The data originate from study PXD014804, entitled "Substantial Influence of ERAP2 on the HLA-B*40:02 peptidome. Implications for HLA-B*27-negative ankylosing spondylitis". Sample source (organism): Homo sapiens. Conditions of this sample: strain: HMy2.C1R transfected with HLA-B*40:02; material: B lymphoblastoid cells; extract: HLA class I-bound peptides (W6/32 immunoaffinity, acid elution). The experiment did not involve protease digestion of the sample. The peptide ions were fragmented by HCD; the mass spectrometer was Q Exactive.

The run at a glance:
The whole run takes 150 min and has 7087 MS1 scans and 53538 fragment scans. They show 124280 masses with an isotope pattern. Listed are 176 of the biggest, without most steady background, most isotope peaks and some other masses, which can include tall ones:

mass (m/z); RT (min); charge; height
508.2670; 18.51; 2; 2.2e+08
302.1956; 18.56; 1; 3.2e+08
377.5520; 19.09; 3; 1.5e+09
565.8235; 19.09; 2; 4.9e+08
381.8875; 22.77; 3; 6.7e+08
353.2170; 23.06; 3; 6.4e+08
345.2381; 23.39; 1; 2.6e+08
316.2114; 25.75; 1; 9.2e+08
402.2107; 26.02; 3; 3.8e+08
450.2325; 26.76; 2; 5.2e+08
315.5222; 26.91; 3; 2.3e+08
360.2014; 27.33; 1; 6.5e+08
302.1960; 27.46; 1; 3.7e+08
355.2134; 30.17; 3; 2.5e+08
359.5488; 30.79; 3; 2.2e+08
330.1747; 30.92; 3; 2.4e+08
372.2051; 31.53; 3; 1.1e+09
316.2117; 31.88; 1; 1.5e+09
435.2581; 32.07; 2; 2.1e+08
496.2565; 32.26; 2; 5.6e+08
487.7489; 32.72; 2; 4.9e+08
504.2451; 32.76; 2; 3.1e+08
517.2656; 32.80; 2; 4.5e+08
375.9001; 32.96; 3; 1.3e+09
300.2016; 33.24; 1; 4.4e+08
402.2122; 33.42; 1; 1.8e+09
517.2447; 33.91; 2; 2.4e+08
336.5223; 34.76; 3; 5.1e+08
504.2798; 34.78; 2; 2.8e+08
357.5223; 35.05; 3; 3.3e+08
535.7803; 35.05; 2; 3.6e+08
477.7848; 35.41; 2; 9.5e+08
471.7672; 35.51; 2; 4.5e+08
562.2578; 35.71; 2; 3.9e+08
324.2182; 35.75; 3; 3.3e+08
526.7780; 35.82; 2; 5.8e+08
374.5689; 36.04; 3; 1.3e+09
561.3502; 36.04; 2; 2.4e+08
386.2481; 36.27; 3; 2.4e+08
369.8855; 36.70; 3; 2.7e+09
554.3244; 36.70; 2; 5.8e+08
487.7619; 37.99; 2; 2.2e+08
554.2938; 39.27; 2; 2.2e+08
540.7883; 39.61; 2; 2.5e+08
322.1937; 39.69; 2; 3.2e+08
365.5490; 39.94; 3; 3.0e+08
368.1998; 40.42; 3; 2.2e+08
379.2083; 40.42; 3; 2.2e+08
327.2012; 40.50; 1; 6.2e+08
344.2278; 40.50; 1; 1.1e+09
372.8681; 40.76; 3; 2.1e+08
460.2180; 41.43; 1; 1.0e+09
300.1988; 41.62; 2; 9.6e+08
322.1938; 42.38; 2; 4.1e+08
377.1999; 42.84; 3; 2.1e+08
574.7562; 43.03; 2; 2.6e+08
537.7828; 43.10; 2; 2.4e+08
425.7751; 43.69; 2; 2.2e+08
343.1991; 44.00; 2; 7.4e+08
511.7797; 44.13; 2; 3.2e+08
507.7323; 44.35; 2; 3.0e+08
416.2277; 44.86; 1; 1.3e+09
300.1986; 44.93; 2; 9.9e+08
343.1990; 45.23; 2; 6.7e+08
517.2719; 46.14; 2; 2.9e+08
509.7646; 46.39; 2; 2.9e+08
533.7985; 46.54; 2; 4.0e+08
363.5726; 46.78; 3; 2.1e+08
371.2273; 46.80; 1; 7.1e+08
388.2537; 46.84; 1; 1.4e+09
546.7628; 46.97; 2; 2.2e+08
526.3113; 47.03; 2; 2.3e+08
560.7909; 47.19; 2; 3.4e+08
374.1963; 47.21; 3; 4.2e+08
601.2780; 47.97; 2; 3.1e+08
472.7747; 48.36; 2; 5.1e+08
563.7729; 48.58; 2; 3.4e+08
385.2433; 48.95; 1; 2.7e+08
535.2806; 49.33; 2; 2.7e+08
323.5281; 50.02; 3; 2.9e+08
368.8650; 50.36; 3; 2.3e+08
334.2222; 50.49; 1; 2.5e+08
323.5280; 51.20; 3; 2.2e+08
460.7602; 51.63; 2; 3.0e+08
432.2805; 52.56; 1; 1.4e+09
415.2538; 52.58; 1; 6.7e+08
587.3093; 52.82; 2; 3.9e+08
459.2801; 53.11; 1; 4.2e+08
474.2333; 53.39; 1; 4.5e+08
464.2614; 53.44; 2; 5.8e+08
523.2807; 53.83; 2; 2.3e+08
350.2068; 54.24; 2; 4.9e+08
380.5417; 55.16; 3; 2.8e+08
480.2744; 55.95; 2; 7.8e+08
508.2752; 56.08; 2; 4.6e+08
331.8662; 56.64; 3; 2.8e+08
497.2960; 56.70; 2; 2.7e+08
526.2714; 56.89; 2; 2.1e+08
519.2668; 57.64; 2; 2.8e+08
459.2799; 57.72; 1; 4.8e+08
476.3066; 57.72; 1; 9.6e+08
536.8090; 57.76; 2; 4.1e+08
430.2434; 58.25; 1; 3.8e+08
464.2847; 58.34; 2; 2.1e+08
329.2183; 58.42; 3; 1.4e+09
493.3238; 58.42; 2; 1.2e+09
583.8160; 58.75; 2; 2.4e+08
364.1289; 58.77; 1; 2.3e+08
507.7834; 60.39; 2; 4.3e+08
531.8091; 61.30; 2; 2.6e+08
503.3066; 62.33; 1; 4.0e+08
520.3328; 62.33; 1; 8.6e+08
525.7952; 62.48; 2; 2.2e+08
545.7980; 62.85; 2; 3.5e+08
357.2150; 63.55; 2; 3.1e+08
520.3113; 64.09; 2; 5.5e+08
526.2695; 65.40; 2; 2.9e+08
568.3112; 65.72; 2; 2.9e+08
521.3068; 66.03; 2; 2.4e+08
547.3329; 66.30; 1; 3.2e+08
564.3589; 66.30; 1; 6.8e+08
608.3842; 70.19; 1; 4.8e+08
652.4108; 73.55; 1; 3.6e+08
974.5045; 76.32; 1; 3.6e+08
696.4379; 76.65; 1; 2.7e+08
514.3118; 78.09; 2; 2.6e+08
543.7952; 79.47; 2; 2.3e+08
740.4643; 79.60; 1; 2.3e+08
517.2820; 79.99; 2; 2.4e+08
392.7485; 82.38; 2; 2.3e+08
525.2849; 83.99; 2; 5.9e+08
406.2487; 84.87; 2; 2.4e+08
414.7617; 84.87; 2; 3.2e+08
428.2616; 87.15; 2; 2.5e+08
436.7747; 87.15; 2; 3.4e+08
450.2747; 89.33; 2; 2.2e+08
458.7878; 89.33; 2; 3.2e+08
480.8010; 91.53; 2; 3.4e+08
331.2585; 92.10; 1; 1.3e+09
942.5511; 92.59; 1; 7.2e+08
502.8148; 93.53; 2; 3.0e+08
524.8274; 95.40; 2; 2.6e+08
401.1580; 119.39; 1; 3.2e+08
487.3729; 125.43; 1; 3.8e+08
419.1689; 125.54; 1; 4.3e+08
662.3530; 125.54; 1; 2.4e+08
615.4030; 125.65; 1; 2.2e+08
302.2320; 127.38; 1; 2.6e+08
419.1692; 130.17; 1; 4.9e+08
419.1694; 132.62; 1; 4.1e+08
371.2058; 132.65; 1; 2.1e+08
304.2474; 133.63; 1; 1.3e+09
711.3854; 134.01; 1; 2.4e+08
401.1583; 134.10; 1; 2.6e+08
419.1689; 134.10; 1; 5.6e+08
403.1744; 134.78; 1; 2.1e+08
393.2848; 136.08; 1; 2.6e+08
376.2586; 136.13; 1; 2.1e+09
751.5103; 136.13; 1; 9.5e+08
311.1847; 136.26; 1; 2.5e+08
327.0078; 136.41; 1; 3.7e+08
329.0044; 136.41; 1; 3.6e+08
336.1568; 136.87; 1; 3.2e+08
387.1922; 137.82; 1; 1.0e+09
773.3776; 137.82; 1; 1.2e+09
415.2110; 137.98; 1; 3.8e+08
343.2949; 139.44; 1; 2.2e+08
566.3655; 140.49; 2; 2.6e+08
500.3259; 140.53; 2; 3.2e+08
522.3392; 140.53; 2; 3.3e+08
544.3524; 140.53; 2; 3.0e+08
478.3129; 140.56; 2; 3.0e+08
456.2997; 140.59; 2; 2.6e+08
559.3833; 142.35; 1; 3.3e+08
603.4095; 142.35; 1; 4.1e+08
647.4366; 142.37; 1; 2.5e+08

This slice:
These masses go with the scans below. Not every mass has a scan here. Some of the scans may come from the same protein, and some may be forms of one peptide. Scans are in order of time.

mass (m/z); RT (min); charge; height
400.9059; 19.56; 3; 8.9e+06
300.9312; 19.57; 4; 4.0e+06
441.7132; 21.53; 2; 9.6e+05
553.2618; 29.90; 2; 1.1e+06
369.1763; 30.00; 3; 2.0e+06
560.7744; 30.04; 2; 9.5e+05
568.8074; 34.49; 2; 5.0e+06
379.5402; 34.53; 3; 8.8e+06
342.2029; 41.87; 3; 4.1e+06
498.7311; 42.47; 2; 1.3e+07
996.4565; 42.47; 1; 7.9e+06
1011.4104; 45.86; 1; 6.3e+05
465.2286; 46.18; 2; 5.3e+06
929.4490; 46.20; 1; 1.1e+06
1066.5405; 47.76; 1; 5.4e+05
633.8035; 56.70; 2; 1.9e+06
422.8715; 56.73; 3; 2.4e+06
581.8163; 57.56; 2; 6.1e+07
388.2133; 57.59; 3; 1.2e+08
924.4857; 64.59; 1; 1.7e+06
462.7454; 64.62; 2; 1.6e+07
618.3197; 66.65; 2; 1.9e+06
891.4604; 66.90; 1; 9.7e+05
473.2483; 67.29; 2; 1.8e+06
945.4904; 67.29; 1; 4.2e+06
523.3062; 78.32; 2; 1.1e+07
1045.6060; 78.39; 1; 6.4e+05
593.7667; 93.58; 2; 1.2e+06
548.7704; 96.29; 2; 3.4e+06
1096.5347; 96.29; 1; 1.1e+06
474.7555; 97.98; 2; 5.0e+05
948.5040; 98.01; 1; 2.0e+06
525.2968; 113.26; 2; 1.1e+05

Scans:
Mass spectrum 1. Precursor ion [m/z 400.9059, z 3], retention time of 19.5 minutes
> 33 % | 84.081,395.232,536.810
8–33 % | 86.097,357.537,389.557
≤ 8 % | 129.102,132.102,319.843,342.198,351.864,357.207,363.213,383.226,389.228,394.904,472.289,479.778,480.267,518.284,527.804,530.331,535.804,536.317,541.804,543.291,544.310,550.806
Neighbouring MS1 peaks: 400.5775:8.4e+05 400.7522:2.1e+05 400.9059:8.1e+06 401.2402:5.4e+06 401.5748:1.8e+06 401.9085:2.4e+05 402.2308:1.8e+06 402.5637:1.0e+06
Fragment annotation: 395.232 p-NH3+++; 536.810 y(8)++; 84.081 immonium K-NH3; 86.097 immonium L/I; 394.904 p-H2O+++; 472.289 y(7)++; 527.804 y(8)-H2O++; 530.331 y(4); 543.291 b(4); 132.102 y(1)
Top hit: KEREKERIL
How sure: 0.99
From: Eukaryotic translation initiation factor 3 subunit A (EIF3A, Q14152)

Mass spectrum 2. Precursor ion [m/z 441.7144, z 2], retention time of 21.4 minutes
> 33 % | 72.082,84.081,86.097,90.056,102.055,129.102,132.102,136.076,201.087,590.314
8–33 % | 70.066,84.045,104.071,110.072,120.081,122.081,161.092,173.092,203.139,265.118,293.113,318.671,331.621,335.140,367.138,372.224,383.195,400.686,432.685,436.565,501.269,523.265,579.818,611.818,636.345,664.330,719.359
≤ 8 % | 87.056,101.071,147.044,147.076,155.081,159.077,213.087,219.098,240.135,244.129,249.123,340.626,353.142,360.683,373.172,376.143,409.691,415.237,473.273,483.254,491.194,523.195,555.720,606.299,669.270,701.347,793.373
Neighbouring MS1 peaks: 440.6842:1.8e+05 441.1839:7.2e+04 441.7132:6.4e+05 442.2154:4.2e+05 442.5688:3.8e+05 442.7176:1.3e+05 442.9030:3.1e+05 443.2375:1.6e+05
Fragment annotation: 136.076 immonium Y; 90.056 y(1); 201.087 y(2)-H2O; 102.055 immonium E; 72.082 immonium V; 84.081 immonium K-NH3; 590.314 y(6); 265.118 a(2); 664.330 b(6); 84.045 immonium E-H2O; 293.113 b(2); 719.359 y(7); 372.224 int KSGV; 219.098 y(2); 793.373 b(7); 244.129 int SGV; 701.347 y(7)-H2O; 373.172 int SGVE
Top hit: YEKSGVEA
How sure: 0.99
From: Ubiquitin carboxyl-terminal hydrolase 28 (USP28, Q96RU2)

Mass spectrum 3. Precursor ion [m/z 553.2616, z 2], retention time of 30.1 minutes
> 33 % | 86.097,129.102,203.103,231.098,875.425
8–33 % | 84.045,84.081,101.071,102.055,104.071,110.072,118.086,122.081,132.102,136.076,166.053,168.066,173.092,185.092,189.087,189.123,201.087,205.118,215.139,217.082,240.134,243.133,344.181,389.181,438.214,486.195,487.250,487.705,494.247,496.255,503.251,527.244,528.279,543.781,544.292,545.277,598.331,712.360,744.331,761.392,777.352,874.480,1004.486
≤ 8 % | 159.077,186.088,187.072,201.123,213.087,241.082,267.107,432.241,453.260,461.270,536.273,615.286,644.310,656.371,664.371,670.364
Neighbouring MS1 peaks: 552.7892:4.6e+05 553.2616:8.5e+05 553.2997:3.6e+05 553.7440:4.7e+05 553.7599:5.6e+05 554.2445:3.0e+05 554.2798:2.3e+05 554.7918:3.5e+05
Fragment annotation: 231.098 b(2); 203.103 a(2); 86.097 immonium L/I; 875.425 y(7); 243.133 y(2)-H2O; 84.081 immonium K-NH3; 132.102 y(1); 102.055 immonium E; 136.076 immonium Y; 110.072 immonium H; 438.214 y(7)++; 84.045 immonium E-H2O; 712.360 y(6); 527.244 y(4); 213.087 b(2)-H2O; 267.107 int HE
Top hit: TEYGKHEEL
How sure: 0.99
From: ATP-binding cassette sub-family B member 10, mitochondrial (ABCB10, Q9NRK6)

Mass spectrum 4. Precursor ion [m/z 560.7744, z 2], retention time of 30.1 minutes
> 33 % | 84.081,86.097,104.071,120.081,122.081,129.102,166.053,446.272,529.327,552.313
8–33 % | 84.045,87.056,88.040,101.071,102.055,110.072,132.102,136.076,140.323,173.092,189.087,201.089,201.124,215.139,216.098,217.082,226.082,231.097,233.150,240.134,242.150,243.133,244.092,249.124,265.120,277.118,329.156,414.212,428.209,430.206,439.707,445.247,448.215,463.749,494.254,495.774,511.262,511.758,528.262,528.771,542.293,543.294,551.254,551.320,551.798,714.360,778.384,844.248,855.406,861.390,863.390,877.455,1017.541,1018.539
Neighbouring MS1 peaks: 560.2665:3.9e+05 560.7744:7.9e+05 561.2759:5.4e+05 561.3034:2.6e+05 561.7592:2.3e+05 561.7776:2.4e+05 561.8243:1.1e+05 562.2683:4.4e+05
Fragment annotation: 86.097 immonium L/I; 861.390 b(7); 244.092 b(2); 101.071 immonium Q; 243.133 y(2)-NH3; 216.098 a(2); 102.055 immonium E; 877.455 y(7); 132.102 y(1); 84.045 immonium E-H2O; 242.150 y(2)-H2O; 778.384 y(6); 714.360 b(6); 226.082 b(2)-H2O; 87.056 a(1)
Top hit: NEVRQSM[Oxidation]QL
How sure: 0.99
From: Conserved oligomeric Golgi complex subunit 8 (COG8, Q96MW5)

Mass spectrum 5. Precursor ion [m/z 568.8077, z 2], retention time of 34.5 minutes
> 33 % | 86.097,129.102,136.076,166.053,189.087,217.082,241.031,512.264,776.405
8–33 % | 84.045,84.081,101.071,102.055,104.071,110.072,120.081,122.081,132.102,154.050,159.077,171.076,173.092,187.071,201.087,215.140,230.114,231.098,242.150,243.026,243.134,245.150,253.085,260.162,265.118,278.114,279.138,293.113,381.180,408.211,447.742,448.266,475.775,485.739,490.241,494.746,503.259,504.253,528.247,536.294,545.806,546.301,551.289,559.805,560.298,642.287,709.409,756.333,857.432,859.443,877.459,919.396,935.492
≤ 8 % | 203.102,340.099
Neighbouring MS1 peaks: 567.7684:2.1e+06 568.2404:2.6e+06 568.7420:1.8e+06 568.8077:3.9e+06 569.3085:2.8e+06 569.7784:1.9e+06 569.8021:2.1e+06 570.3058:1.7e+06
Fragment annotation: 86.097 immonium L/I; 776.405 b(7); 475.775 y(8)++; 243.134 y(2)-NH3; 560.298 p-NH3++; 503.259 b(9)++; 84.081 immonium K-NH3; 242.150 y(2)-H2O; 559.805 p-H2O++; 102.055 immonium E; 494.746 b(9)-NH3++; 187.071 b(2); 877.459 b(8); 159.077 a(2); 859.443 b(8)-H2O; 120.081 immonium F; 84.045 immonium E-H2O; 132.102 y(1); 260.162 y(2); 101.071 immonium Q; 490.241 b(4)
Top hit: GEFRTGKTQI
How sure: 0.90
Not ruled out: GEFRTGKTQL - 0.10
The I/L forms fit the peaks equally well.
From: DNA repair protein RAD51 homolog 1 (RAD51, Q06609) (or a close relative)

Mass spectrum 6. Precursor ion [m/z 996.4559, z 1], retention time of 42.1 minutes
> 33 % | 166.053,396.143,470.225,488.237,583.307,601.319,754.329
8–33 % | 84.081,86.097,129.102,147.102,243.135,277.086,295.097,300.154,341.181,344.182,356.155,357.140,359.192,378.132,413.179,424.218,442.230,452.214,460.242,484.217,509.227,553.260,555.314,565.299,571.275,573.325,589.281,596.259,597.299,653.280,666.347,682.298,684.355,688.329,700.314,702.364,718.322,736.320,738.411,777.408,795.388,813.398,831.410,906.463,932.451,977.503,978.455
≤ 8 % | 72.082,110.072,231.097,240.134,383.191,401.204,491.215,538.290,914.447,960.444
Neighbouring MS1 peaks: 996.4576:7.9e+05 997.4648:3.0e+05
Fragment annotation: 396.143 y(3); 470.225 b(5)-H2O; 166.053 y(1); 583.307 b(6)-H2O; 488.237 b(5); 754.329 y(7); 601.319 b(6); 684.355 b(7)-H2O; 813.398 b(8)-H2O; 509.227 y(4); 573.325 a(6); 295.097 y(2); 831.410 b(8); 86.097 immonium L/I; 589.281 y(6)-CH4SO; 460.242 a(5); 243.135 b(2); 653.280 y(6); 277.086 y(2)-H2O; 378.132 y(3)-H2O; 736.320 y(7)-H2O; 702.364 b(7); 596.259 y(5); 359.192 int TGSI; 344.182 b(3); 932.451 p-CH4SO; 401.204 b(4); 231.097 y(2)-CH4SO; 383.191 b(4)-H2O; 491.215 y(4)-H2O
Top hit: IETGSITEM[Oxidation]
How sure: 0.99
From: DNA repair protein RAD51 homolog 1 (RAD51, Q06609)

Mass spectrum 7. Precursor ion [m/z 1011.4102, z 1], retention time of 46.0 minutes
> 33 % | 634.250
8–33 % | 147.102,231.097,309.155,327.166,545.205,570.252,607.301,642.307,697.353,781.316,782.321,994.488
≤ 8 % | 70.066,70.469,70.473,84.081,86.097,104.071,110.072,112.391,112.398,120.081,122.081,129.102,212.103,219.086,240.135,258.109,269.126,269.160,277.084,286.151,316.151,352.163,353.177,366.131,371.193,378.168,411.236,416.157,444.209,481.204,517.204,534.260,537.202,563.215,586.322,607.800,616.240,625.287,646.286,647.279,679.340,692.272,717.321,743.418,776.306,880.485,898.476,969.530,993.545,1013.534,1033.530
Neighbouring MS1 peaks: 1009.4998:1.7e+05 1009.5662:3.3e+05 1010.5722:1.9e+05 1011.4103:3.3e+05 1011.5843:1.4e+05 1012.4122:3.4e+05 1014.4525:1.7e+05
Fragment annotation: 634.250 y(7); 570.252 y(7)-CH4SO; 781.316 y(8); 545.205 int PGGGM[Oxidation]E; 231.097 b(2); 717.321 y(8)-CH4SO; 416.157 int PGGGM[Oxidation]; 70.066 immonium P; 616.240 y(7)-H2O; 378.168 b(3); 120.081 immonium F; 366.131 y(3); 269.126 int PGGG; 537.202 y(6); 212.103 int PGG; 646.286 b(7)
Top hit: TEFPGGGM[Oxidation]EA
How sure: 0.90
From: Zinc finger protein 143 (ZNF143, P52747)

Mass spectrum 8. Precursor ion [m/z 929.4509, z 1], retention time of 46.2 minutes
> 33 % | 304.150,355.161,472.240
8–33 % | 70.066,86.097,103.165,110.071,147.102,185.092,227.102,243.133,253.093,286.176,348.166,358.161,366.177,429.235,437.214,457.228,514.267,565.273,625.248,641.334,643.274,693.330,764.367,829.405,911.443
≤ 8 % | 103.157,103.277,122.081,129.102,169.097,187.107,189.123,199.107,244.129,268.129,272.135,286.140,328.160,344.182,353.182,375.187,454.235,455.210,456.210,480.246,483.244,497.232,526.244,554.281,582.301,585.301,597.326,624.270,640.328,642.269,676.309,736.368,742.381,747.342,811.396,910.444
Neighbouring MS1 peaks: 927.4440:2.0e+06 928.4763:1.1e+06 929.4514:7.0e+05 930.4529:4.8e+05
Fragment annotation: 565.273 b(5); 693.330 b(6); 764.367 b(7); 366.177 b(3); 437.214 b(4); 911.443 p-H2O; 253.093 b(2); 110.071 immonium H; 86.097 immonium L/I; 736.368 a(7); 676.309 b(6)-NH3; 328.160 int AQQ; 747.342 b(7)-NH3
Top hit: HDIAQQAF
How sure: 0.99
From: Eukaryotic translation initiation factor 3 subunit A (EIF3A, Q14152)
Likely also present: IEDVPAPST/1 at m/z 928.46, with 243.133 b(2); 304.150 y(3); 358.161 b(3); 375.187 y(4); 457.228 b(4); 472.240 y(5); 554.281 b(5)

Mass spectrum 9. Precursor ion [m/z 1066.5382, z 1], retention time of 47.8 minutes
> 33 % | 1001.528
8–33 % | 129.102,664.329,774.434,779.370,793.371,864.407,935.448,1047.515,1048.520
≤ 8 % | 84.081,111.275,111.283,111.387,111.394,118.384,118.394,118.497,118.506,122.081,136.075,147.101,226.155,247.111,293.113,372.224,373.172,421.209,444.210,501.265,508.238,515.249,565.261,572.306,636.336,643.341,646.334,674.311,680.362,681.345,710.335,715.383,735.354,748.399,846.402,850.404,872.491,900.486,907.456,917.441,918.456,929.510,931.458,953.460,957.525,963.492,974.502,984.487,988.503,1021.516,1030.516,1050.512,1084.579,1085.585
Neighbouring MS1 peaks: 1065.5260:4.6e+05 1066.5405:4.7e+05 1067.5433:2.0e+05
Against scan 2, this peptide measures about 184.12 Da heavier. Shared peaks include that scan's b(2), b(6) and b(7). Shifted by that mass: scan 2's y(6) to 774.434 (y(8) here).
Fragment annotation: 935.448 b(9); 1048.520 p-H2O; 864.407 b(8); 664.329 b(6); 793.371 b(7); 774.434 y(8); 84.081 immonium K-NH3; 508.238 b(4); 372.224 int KSGV; 917.441 b(9)-H2O; 646.334 y(7); 373.172 int SGVE; 636.336 a(6); 421.209 b(3); 136.075 immonium Y; 293.113 b(2); 565.261 b(5); 846.402 b(8)-H2O; 907.456 a(9)
Top hit: YEKSGVEAAL
How sure: 0.99
From: Ubiquitin carboxyl-terminal hydrolase 28 (USP28, Q96RU2)

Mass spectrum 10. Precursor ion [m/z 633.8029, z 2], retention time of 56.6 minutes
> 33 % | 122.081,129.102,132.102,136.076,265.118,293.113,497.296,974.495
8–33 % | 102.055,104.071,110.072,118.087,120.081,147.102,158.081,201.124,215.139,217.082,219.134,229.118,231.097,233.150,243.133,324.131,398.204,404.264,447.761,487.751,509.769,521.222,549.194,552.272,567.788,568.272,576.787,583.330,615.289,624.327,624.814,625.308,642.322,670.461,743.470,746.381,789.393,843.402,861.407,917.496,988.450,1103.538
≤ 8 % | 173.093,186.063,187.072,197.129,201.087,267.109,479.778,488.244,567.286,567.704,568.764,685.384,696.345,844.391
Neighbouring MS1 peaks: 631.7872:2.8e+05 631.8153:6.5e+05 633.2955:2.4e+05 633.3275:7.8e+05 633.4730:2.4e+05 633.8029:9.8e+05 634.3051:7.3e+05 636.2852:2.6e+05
Fragment annotation: 136.076 immonium Y; 293.113 b(2); 265.118 a(2); 974.495 y(8); 132.102 y(1); 243.133 y(2)-H2O; 746.381 y(6); 861.407 y(7); 398.204 y(3); 110.072 immonium H; 487.751 y(8)++; 102.055 immonium E; 201.124 int LD-CO; 229.118 int LD; 843.402 y(7)-H2O; 988.450 b(8)-H2O; 552.272 y(9)++; 521.222 b(4); 1103.538 y(9); 267.109 int HE; 844.391 y(7)-NH3
Top hit: YELDYGKHEL
How sure: 0.99
From: Tudor domain-containing protein 7 (TDRD7, Q8NHU6)

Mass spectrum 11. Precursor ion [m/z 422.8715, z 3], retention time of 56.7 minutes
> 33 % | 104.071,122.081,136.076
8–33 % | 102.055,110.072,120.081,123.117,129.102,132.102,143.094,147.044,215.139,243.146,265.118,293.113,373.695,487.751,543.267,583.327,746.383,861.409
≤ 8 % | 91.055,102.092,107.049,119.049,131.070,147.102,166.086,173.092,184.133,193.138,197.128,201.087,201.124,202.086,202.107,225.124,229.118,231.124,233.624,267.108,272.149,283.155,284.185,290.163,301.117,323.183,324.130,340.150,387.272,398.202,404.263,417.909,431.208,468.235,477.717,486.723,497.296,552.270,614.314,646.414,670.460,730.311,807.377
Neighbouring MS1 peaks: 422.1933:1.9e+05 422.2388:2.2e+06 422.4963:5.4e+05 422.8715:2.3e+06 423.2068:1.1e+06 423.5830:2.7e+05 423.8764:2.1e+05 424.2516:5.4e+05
The same neutral mass as scan 10, in a different charge state and at about the same time. Shared peaks include scan 10's b(2), y(1), y(3), y(6), y(7), y(8)++ and y(9)++.
Fragment annotation: 136.076 immonium Y; 265.118 a(2); 132.102 y(1); 543.267 y(9)-H2O++; 861.409 y(7); 293.113 b(2); 487.751 y(8)++; 373.695 y(6)++; 102.055 immonium E; 110.072 immonium H; 746.383 y(6); 323.183 int GKH; 398.202 y(3); 431.208 y(7)++; 552.270 y(9)++; 229.118 int LD; 201.124 int LD-CO; 267.108 int HE; 283.155 y(5)-H2O++
Top hit: YELDYGKHEL
How sure: 0.99
From: Tudor domain-containing protein 7 (TDRD7, Q8NHU6)

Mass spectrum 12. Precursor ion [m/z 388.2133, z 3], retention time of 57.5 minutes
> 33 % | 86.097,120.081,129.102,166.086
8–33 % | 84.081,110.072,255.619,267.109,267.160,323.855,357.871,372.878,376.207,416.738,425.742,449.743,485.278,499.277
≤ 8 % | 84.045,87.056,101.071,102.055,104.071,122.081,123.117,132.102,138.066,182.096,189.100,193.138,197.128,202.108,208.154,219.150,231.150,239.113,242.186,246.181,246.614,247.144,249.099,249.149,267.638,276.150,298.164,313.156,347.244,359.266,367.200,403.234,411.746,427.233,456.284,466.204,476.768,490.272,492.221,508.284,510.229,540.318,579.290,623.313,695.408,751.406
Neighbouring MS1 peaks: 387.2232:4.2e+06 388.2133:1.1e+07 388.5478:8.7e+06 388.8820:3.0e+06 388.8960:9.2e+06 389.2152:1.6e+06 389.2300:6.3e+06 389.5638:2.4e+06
Fragment annotation: 120.081 immonium F; 166.086 y(1); 86.097 immonium L/I; 110.072 immonium H; 84.081 immonium K-NH3; 499.277 b(8)++; 425.742 b(7)++; 267.109 b(2); 416.738 b(7)-H2O++; 376.207 b(6)++; 255.619 b(4)++; 84.045 immonium E-H2O; 510.229 b(4); 313.156 y(2); 540.318 y(4); 242.186 int IK; 623.313 b(5); 219.150 int VF-CO; 239.113 a(2); 249.099 b(2)-H2O; 751.406 b(6); 246.614 b(4)-H2O++; 367.200 b(6)-H2O++; 189.100 b(3)-H2O++; 492.221 b(4)-H2O; 102.055 immonium E; 490.272 b(8)-H2O++; 456.284 int DIKV; 247.144 int VF
Top hit: HEKDIKVFF
How sure: 0.99
From: Procollagen-lysine,2-oxoglutarate 5-dioxygenase 2 (PLOD2, O00469)

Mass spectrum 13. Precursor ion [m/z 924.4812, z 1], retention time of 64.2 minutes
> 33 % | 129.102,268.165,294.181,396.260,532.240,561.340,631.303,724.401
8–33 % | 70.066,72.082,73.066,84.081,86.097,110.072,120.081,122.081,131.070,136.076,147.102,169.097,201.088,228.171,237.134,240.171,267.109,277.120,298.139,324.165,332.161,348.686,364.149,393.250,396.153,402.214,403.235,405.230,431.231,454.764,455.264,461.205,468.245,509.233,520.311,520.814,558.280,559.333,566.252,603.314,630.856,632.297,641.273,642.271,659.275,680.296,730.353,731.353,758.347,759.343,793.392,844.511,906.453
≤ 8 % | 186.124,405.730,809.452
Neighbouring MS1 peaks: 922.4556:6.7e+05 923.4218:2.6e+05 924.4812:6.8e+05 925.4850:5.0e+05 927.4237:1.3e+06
Fragment annotation: 561.340 y(5); 268.165 int PAV; 631.303 b(6); 294.181 y(2); 396.260 int PAVK; 532.240 b(5); 724.401 y(6); 603.314 a(6); 364.149 b(3); 136.076 immonium Y; 84.081 immonium K-NH3; 332.161 int YPA; 393.250 y(3); 431.231 int YPAV; 70.066 immonium P; 201.088 b(2); 461.205 b(4); 72.082 immonium V; 120.081 immonium F
Top hit: AEYPAVKF
How sure: 0.99
From: Phosducin-like protein (PDCL, Q13371)

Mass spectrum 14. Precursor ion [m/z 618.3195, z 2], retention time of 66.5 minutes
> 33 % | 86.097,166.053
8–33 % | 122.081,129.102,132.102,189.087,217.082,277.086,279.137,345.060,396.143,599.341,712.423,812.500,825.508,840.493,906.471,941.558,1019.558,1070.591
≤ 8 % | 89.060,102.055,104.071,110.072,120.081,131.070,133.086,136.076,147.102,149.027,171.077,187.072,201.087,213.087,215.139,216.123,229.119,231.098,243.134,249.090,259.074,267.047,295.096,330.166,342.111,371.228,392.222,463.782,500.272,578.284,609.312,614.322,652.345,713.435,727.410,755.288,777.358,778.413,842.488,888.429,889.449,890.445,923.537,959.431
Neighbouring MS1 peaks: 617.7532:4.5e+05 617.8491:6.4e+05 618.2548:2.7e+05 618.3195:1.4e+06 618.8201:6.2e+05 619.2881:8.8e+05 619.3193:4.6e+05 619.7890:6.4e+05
Fragment annotation: 166.053 y(1); 86.097 immonium L/I; 840.493 b(7); 217.082 b(2); 277.086 y(2)-H2O; 396.143 y(3); 1070.591 b(9); 189.087 a(2); 1019.558 y(8); 812.500 a(7); 906.471 y(7); 727.410 b(6); 295.096 y(2); 215.139 int IT; 102.055 immonium E; 778.413 y(6); 231.098 y(2)-CH4SO; 614.322 b(5); 243.134 int EI; 923.537 b(8)-H2O; 330.166 b(3); 609.312 p-H2O++; 889.449 y(7)-NH3
Top hit: SEIQRLITEM[Oxidation]
How sure: 0.99
From: Coiled-coil domain-containing protein 14 (CCDC14, Q49A88)

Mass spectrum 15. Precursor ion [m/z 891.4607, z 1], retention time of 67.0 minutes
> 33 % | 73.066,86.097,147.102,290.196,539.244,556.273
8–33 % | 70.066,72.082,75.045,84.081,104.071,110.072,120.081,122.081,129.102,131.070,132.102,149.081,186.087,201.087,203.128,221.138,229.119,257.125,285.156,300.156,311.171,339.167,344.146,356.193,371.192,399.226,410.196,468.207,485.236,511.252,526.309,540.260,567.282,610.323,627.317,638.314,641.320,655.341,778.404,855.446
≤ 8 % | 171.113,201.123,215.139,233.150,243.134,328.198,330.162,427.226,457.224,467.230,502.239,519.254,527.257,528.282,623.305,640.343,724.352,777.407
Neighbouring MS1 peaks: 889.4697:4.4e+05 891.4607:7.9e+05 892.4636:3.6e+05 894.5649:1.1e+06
Fragment annotation: 556.273 b(6); 539.244 b(6)-NH3; 356.193 int VANA; 72.082 immonium V; 638.314 b(7)-NH3; 285.156 int VAN; 300.156 b(3); 371.192 b(4); 468.207 b(5)-NH3; 485.236 b(5); 655.341 b(7); 120.081 immonium F; 257.125 int ANA; 201.087 b(2); 528.282 a(6); 467.230 b(5)-H2O
Top hit: AEVANAVAF
How sure: 0.95
From: ATP-binding cassette sub-family B member 10, mitochondrial (ABCB10, Q9NRK6)

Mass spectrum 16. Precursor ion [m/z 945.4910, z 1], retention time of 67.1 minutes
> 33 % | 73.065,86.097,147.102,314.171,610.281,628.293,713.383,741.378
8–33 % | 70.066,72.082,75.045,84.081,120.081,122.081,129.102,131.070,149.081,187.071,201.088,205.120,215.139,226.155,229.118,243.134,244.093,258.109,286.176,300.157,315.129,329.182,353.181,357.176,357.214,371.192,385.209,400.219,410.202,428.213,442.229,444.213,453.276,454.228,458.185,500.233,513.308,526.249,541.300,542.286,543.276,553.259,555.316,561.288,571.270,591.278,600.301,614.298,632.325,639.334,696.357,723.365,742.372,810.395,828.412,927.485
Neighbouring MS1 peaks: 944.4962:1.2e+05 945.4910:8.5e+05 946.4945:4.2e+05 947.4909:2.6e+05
Fragment annotation: 628.293 b(7); 314.171 b(3); 86.097 immonium L/I; 610.281 b(7)-H2O; 713.383 a(8); 741.378 b(8); 385.209 b(4); 571.270 b(6); 357.176 int GEGI; 723.365 b(8)-H2O; 243.134 int EL; 927.485 p-H2O; 201.088 b(2); 543.276 y(6)-H2O; 258.109 int AGE; 371.192 int ELAG; 442.229 b(5); 561.288 y(6); 600.301 a(7); 72.082 immonium V; 553.259 b(6)-H2O; 187.071 int GE; 632.325 y(7); 300.157 int EGI; 315.129 int AGEG; 244.093 int GEG; 810.395 b(9)-H2O; 828.412 b(9); 205.120 y(2); 286.176 a(3); 357.214 y(4)-H2O; 215.139 int EL-CO
Top hit: AELAGEGISV
How sure: 0.99
From: Phosducin-like protein (PDCL, Q13371)

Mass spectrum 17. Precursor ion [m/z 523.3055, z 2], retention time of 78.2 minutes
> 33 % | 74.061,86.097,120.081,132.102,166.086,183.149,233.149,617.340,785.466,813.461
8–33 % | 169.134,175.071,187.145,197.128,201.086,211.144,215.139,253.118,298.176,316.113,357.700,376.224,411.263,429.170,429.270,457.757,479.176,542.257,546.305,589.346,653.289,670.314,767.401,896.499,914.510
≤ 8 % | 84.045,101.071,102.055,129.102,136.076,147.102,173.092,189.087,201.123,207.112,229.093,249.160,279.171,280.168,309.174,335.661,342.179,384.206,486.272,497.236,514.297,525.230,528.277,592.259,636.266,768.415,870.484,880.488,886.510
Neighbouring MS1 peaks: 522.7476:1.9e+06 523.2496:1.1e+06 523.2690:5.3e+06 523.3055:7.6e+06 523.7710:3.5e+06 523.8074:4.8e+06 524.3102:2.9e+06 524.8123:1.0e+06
Fragment annotation: 617.340 b(5); 86.097 immonium L/I; 813.461 b(7); 233.149 y(2); 120.081 immonium F; 785.466 a(7); 74.061 immonium T; 132.102 y(1); 914.510 b(8); 298.176 int PVT; 197.128 int PV; 546.305 b(4); 215.139 y(2)-H2O; 589.346 a(5); 357.700 b(6)++; 169.134 int PV-CO; 457.757 b(8)++; 429.270 y(4); 896.499 b(8)-H2O; 411.263 y(4)-H2O; 309.174 b(5)++; 514.297 p-H2O++; 201.123 int VT; 886.510 a(8); 84.045 immonium E-H2O; 102.055 immonium E
Top hit: REFIAPVTL
How sure: 0.99
From: Procollagen-lysine,2-oxoglutarate 5-dioxygenase 2 (PLOD2, O00469)
Likely also present: AENNIQPIF/2 at m/z 523.27, with 166.086 y(1); 201.086 b(2); 279.171 y(2); 376.224 y(3); 429.170 b(4); 542.257 b(5); 670.314 b(6)

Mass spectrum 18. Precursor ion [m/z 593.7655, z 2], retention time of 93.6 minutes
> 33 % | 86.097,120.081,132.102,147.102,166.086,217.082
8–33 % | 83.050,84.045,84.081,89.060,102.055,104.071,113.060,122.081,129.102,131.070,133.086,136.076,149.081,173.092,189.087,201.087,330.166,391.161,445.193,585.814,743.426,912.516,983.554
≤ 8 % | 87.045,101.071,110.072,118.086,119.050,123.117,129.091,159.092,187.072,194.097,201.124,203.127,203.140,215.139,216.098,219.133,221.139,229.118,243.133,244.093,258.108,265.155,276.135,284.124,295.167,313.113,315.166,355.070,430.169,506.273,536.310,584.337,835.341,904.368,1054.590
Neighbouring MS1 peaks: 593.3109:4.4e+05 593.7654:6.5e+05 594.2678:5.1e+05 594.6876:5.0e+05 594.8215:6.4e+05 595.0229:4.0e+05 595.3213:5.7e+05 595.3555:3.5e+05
Fragment annotation: 120.081 immonium F; 86.097 immonium L/I; 166.086 y(1); 217.082 b(2); 330.166 b(3); 189.087 a(2); 102.055 immonium E; 84.045 immonium E-H2O; 445.193 b(4); 391.161 int DFQ; 244.093 int QD; 229.118 int LD; 201.124 int LD-CO; 265.155 y(2); 216.098 int QD-CO; 243.133 int EL; 101.071 immonium Q; 276.135 int FQ; 904.368 b(8)-H2O; 215.139 int EL-CO; 835.341 b(7)
Top hit: SELDFQDSVF
How sure: 0.99
From: COMM domain-containing protein 2 (COMMD2, Q86X83)

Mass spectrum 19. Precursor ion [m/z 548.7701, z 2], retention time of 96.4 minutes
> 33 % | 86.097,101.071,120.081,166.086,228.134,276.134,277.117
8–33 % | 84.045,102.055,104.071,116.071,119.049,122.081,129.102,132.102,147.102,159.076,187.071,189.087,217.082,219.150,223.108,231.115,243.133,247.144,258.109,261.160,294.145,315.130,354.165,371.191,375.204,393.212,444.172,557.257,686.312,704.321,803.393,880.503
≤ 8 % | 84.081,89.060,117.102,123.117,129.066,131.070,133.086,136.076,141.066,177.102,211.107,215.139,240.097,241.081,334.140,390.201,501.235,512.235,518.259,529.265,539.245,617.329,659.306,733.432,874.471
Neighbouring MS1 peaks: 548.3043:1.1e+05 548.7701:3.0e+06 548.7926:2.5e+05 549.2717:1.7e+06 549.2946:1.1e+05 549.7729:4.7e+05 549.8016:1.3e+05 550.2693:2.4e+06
Fragment annotation: 120.081 immonium F; 166.086 y(1); 86.097 immonium L/I; 101.071 immonium Q; 277.117 y(2)-NH3; 276.134 y(2)-H2O; 228.134 int VQ; 84.045 immonium E-H2O; 294.145 y(2); 187.071 b(2); 258.109 int EQ; 704.321 b(6); 315.130 b(3); 557.257 b(5); 444.172 b(4); 159.076 a(2); 371.191 int QEL; 375.204 y(3)-H2O; 219.150 int FV-CO; 393.212 y(3); 247.144 int FV; 261.160 int LF; 803.393 b(7); 686.312 b(6)-H2O; 102.055 immonium E; 243.133 int EL; 529.265 a(5); 518.259 int QELF; 240.097 int EQ-H2O; 539.245 b(5)-H2O; 215.139 int EL-CO; 390.201 int ELF
Top hit: GEQELFVQF
How sure: 0.99
From: Conserved oligomeric Golgi complex subunit 8 (COG8, Q96MW5)

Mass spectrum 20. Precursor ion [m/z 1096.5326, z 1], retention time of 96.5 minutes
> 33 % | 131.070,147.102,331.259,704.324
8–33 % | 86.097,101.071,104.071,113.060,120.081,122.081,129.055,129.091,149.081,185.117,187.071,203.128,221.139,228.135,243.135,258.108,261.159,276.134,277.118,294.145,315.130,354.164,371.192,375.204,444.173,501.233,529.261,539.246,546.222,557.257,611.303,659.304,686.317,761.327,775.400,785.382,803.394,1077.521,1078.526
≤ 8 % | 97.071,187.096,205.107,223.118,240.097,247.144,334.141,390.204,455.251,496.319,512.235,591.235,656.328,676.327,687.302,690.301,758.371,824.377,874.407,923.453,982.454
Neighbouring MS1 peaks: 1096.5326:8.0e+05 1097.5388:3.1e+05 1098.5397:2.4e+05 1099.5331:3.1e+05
Same neutral mass as scan 19, in a different charge state and at about the same time. The peaks in common include that scan's b(2), b(3), b(4), b(5), b(6), b(7) and y(2).
Fragment annotation: 704.324 b(6); 557.257 b(5); 444.173 b(4); 803.394 b(7); 371.192 int QEL; 120.081 immonium F; 294.145 y(2); 86.097 immonium L/I; 315.130 b(3); 187.071 b(2); 785.382 b(7)-H2O; 101.071 immonium Q; 276.134 y(2)-H2O; 1078.526 p-H2O; 529.261 a(5); 375.204 y(3)-H2O; 686.317 b(6)-H2O; 775.400 a(7); 539.246 b(5)-H2O; 676.327 a(6); 390.204 int ELF; 687.302 b(6)-NH3
Top hit: GEQELFVQF
How sure: 0.99
From: Conserved oligomeric Golgi complex subunit 8 (COG8, Q96MW5)

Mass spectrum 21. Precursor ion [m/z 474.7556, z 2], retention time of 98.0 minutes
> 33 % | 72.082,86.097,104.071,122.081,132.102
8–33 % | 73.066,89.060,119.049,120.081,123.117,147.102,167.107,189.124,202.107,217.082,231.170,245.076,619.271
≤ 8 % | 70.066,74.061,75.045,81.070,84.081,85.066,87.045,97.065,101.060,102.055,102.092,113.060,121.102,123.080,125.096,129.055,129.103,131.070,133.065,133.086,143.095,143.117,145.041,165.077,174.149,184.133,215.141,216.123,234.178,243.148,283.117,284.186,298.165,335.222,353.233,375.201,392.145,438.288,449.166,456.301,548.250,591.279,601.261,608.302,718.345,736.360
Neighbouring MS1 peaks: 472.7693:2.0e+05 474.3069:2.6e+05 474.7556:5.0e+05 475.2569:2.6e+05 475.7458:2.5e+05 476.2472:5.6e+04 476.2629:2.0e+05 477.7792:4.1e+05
Fragment annotation: 86.097 immonium L/I; 72.082 immonium V; 132.102 y(1); 231.170 y(2); 619.271 b(6); 120.081 immonium F; 217.082 a(2); 245.076 b(2); 718.345 b(7); 449.166 b(4); 601.261 b(6)-H2O; 102.055 immonium E; 591.279 a(6); 375.201 int FGVA; 392.145 b(3)
Top hit: DEFGVAVVI
How sure: 0.99
From: DNA repair protein RAD51 homolog 1 (RAD51, Q06609)

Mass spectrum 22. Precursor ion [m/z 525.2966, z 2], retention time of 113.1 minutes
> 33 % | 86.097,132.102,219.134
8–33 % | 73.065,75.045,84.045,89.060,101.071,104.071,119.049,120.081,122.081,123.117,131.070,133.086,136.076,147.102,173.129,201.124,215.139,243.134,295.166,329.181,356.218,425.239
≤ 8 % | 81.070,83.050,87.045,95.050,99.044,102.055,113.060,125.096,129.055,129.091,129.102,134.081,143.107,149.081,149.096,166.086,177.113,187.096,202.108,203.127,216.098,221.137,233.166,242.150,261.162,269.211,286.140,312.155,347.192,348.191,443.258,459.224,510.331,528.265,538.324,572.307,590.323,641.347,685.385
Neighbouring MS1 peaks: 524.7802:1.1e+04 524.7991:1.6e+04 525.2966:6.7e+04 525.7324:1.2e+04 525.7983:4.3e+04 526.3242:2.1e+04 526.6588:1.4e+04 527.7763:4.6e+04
Fragment annotation: 86.097 immonium L/I; 132.102 y(1); 219.134 y(2); 243.134 b(2); 120.081 immonium F; 215.139 a(2); 356.218 b(3); 101.071 immonium Q; 329.181 y(3)-H2O; 84.045 immonium E-H2O; 201.124 y(2)-H2O; 590.323 b(5); 242.150 int LQ; 572.307 b(5)-H2O; 347.192 y(3); 348.191 int LFS; 102.055 immonium E; 261.162 int LF; 216.098 int QS; 233.166 int LF-CO
Top hit: LELFSLQSL
How sure: 0.95
From: Coiled-coil domain-containing protein 14 (CCDC14, Q49A88)

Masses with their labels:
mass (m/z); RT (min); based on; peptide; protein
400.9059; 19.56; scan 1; KEREKERIL; EIF3A
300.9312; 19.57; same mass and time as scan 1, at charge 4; KEREKERIL; EIF3A
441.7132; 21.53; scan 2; YEKSGVEA; USP28
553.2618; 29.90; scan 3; TEYGKHEEL; ABCB10
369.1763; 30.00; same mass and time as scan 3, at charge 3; TEYGKHEEL; ABCB10
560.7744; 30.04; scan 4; NEVRQSM[Oxidation]QL; COG8
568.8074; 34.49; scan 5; GEFRTGKTQI; RAD51 (or a close relative)
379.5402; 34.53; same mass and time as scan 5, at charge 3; GEFRTGKTQI; RAD51 (or a close relative)
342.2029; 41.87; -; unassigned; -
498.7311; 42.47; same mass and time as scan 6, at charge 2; IETGSITEM[Oxidation]; RAD51
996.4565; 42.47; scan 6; IETGSITEM[Oxidation]; RAD51
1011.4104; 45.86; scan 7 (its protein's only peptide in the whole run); TEFPGGGM[Oxidation]EA; ZNF143 (rests on one peptide)
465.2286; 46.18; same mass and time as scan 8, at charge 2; HDIAQQAF; EIF3A
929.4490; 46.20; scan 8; HDIAQQAF; EIF3A
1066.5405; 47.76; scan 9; YEKSGVEAAL; USP28
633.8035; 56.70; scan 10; YELDYGKHEL; TDRD7
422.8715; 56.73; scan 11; YELDYGKHEL; TDRD7
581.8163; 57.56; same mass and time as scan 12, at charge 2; HEKDIKVFF; PLOD2
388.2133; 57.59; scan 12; HEKDIKVFF; PLOD2
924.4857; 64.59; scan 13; AEYPAVKF; PDCL
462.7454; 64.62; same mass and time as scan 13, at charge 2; AEYPAVKF; PDCL
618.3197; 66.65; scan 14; SEIQRLITEM[Oxidation]; CCDC14
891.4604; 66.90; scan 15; AEVANAVAF; ABCB10
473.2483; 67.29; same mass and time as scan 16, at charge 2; AELAGEGISV; PDCL
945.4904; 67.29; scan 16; AELAGEGISV; PDCL
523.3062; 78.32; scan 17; REFIAPVTL; PLOD2
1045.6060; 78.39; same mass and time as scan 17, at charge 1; REFIAPVTL; PLOD2
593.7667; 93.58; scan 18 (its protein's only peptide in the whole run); SELDFQDSVF; COMMD2 (rests on one peptide)
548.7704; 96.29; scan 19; GEQELFVQF; COG8
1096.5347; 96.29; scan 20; GEQELFVQF; COG8
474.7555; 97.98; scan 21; DEFGVAVVI; RAD51
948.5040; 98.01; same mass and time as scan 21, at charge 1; DEFGVAVVI; RAD51
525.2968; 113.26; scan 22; LELFSLQSL; CCDC14

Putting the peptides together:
- Scans 1 and 8: 2 peptides of Eukaryotic translation initiation factor 3 subunit A (EIF3A, Q14152). These scans cover residues 175-182 and 617-625 of its 1382 residues.
- Scans 2 and 9: 2 peptides of Ubiquitin carboxyl-terminal hydrolase 28 (USP28, Q96RU2). These scans cover residues 757-766 of its 1077 residues.
- Scans 3 and 15: 2 peptides of ATP-binding cassette sub-family B member 10, mitochondrial (ABCB10, Q9NRK6). These scans cover residues 607-615 and 710-718 of its 738 residues.
- Scans 4, 19 and 20: 2 peptides of Conserved oligomeric Golgi complex subunit 8 (COG8, Q96MW5). These scans cover residues 199-207 and 490-498 of its 612 residues.
- Scans 5, 6 and 21: 3 peptides of DNA repair protein RAD51 homolog 1 (RAD51, Q06609). These scans cover residues 117-125, 127-136 and 257-265 of its 339 residues. 1 of the peptides could also come from a close relative.
- Scans 12 and 17: 2 peptides of Procollagen-lysine,2-oxoglutarate 5-dioxygenase 2 (PLOD2, O00469). These scans cover residues 339-347 and 627-635 of its 737 residues.
- Scans 13 and 16: 2 peptides of Phosducin-like protein (PDCL, Q13371). These scans cover residues 46-55 and 207-214 of its 301 residues.
- Scans 14 and 22: 2 peptides of Coiled-coil domain-containing protein 14 (CCDC14, Q49A88). These scans cover residues 451-460 and 522-530 of its 953 residues.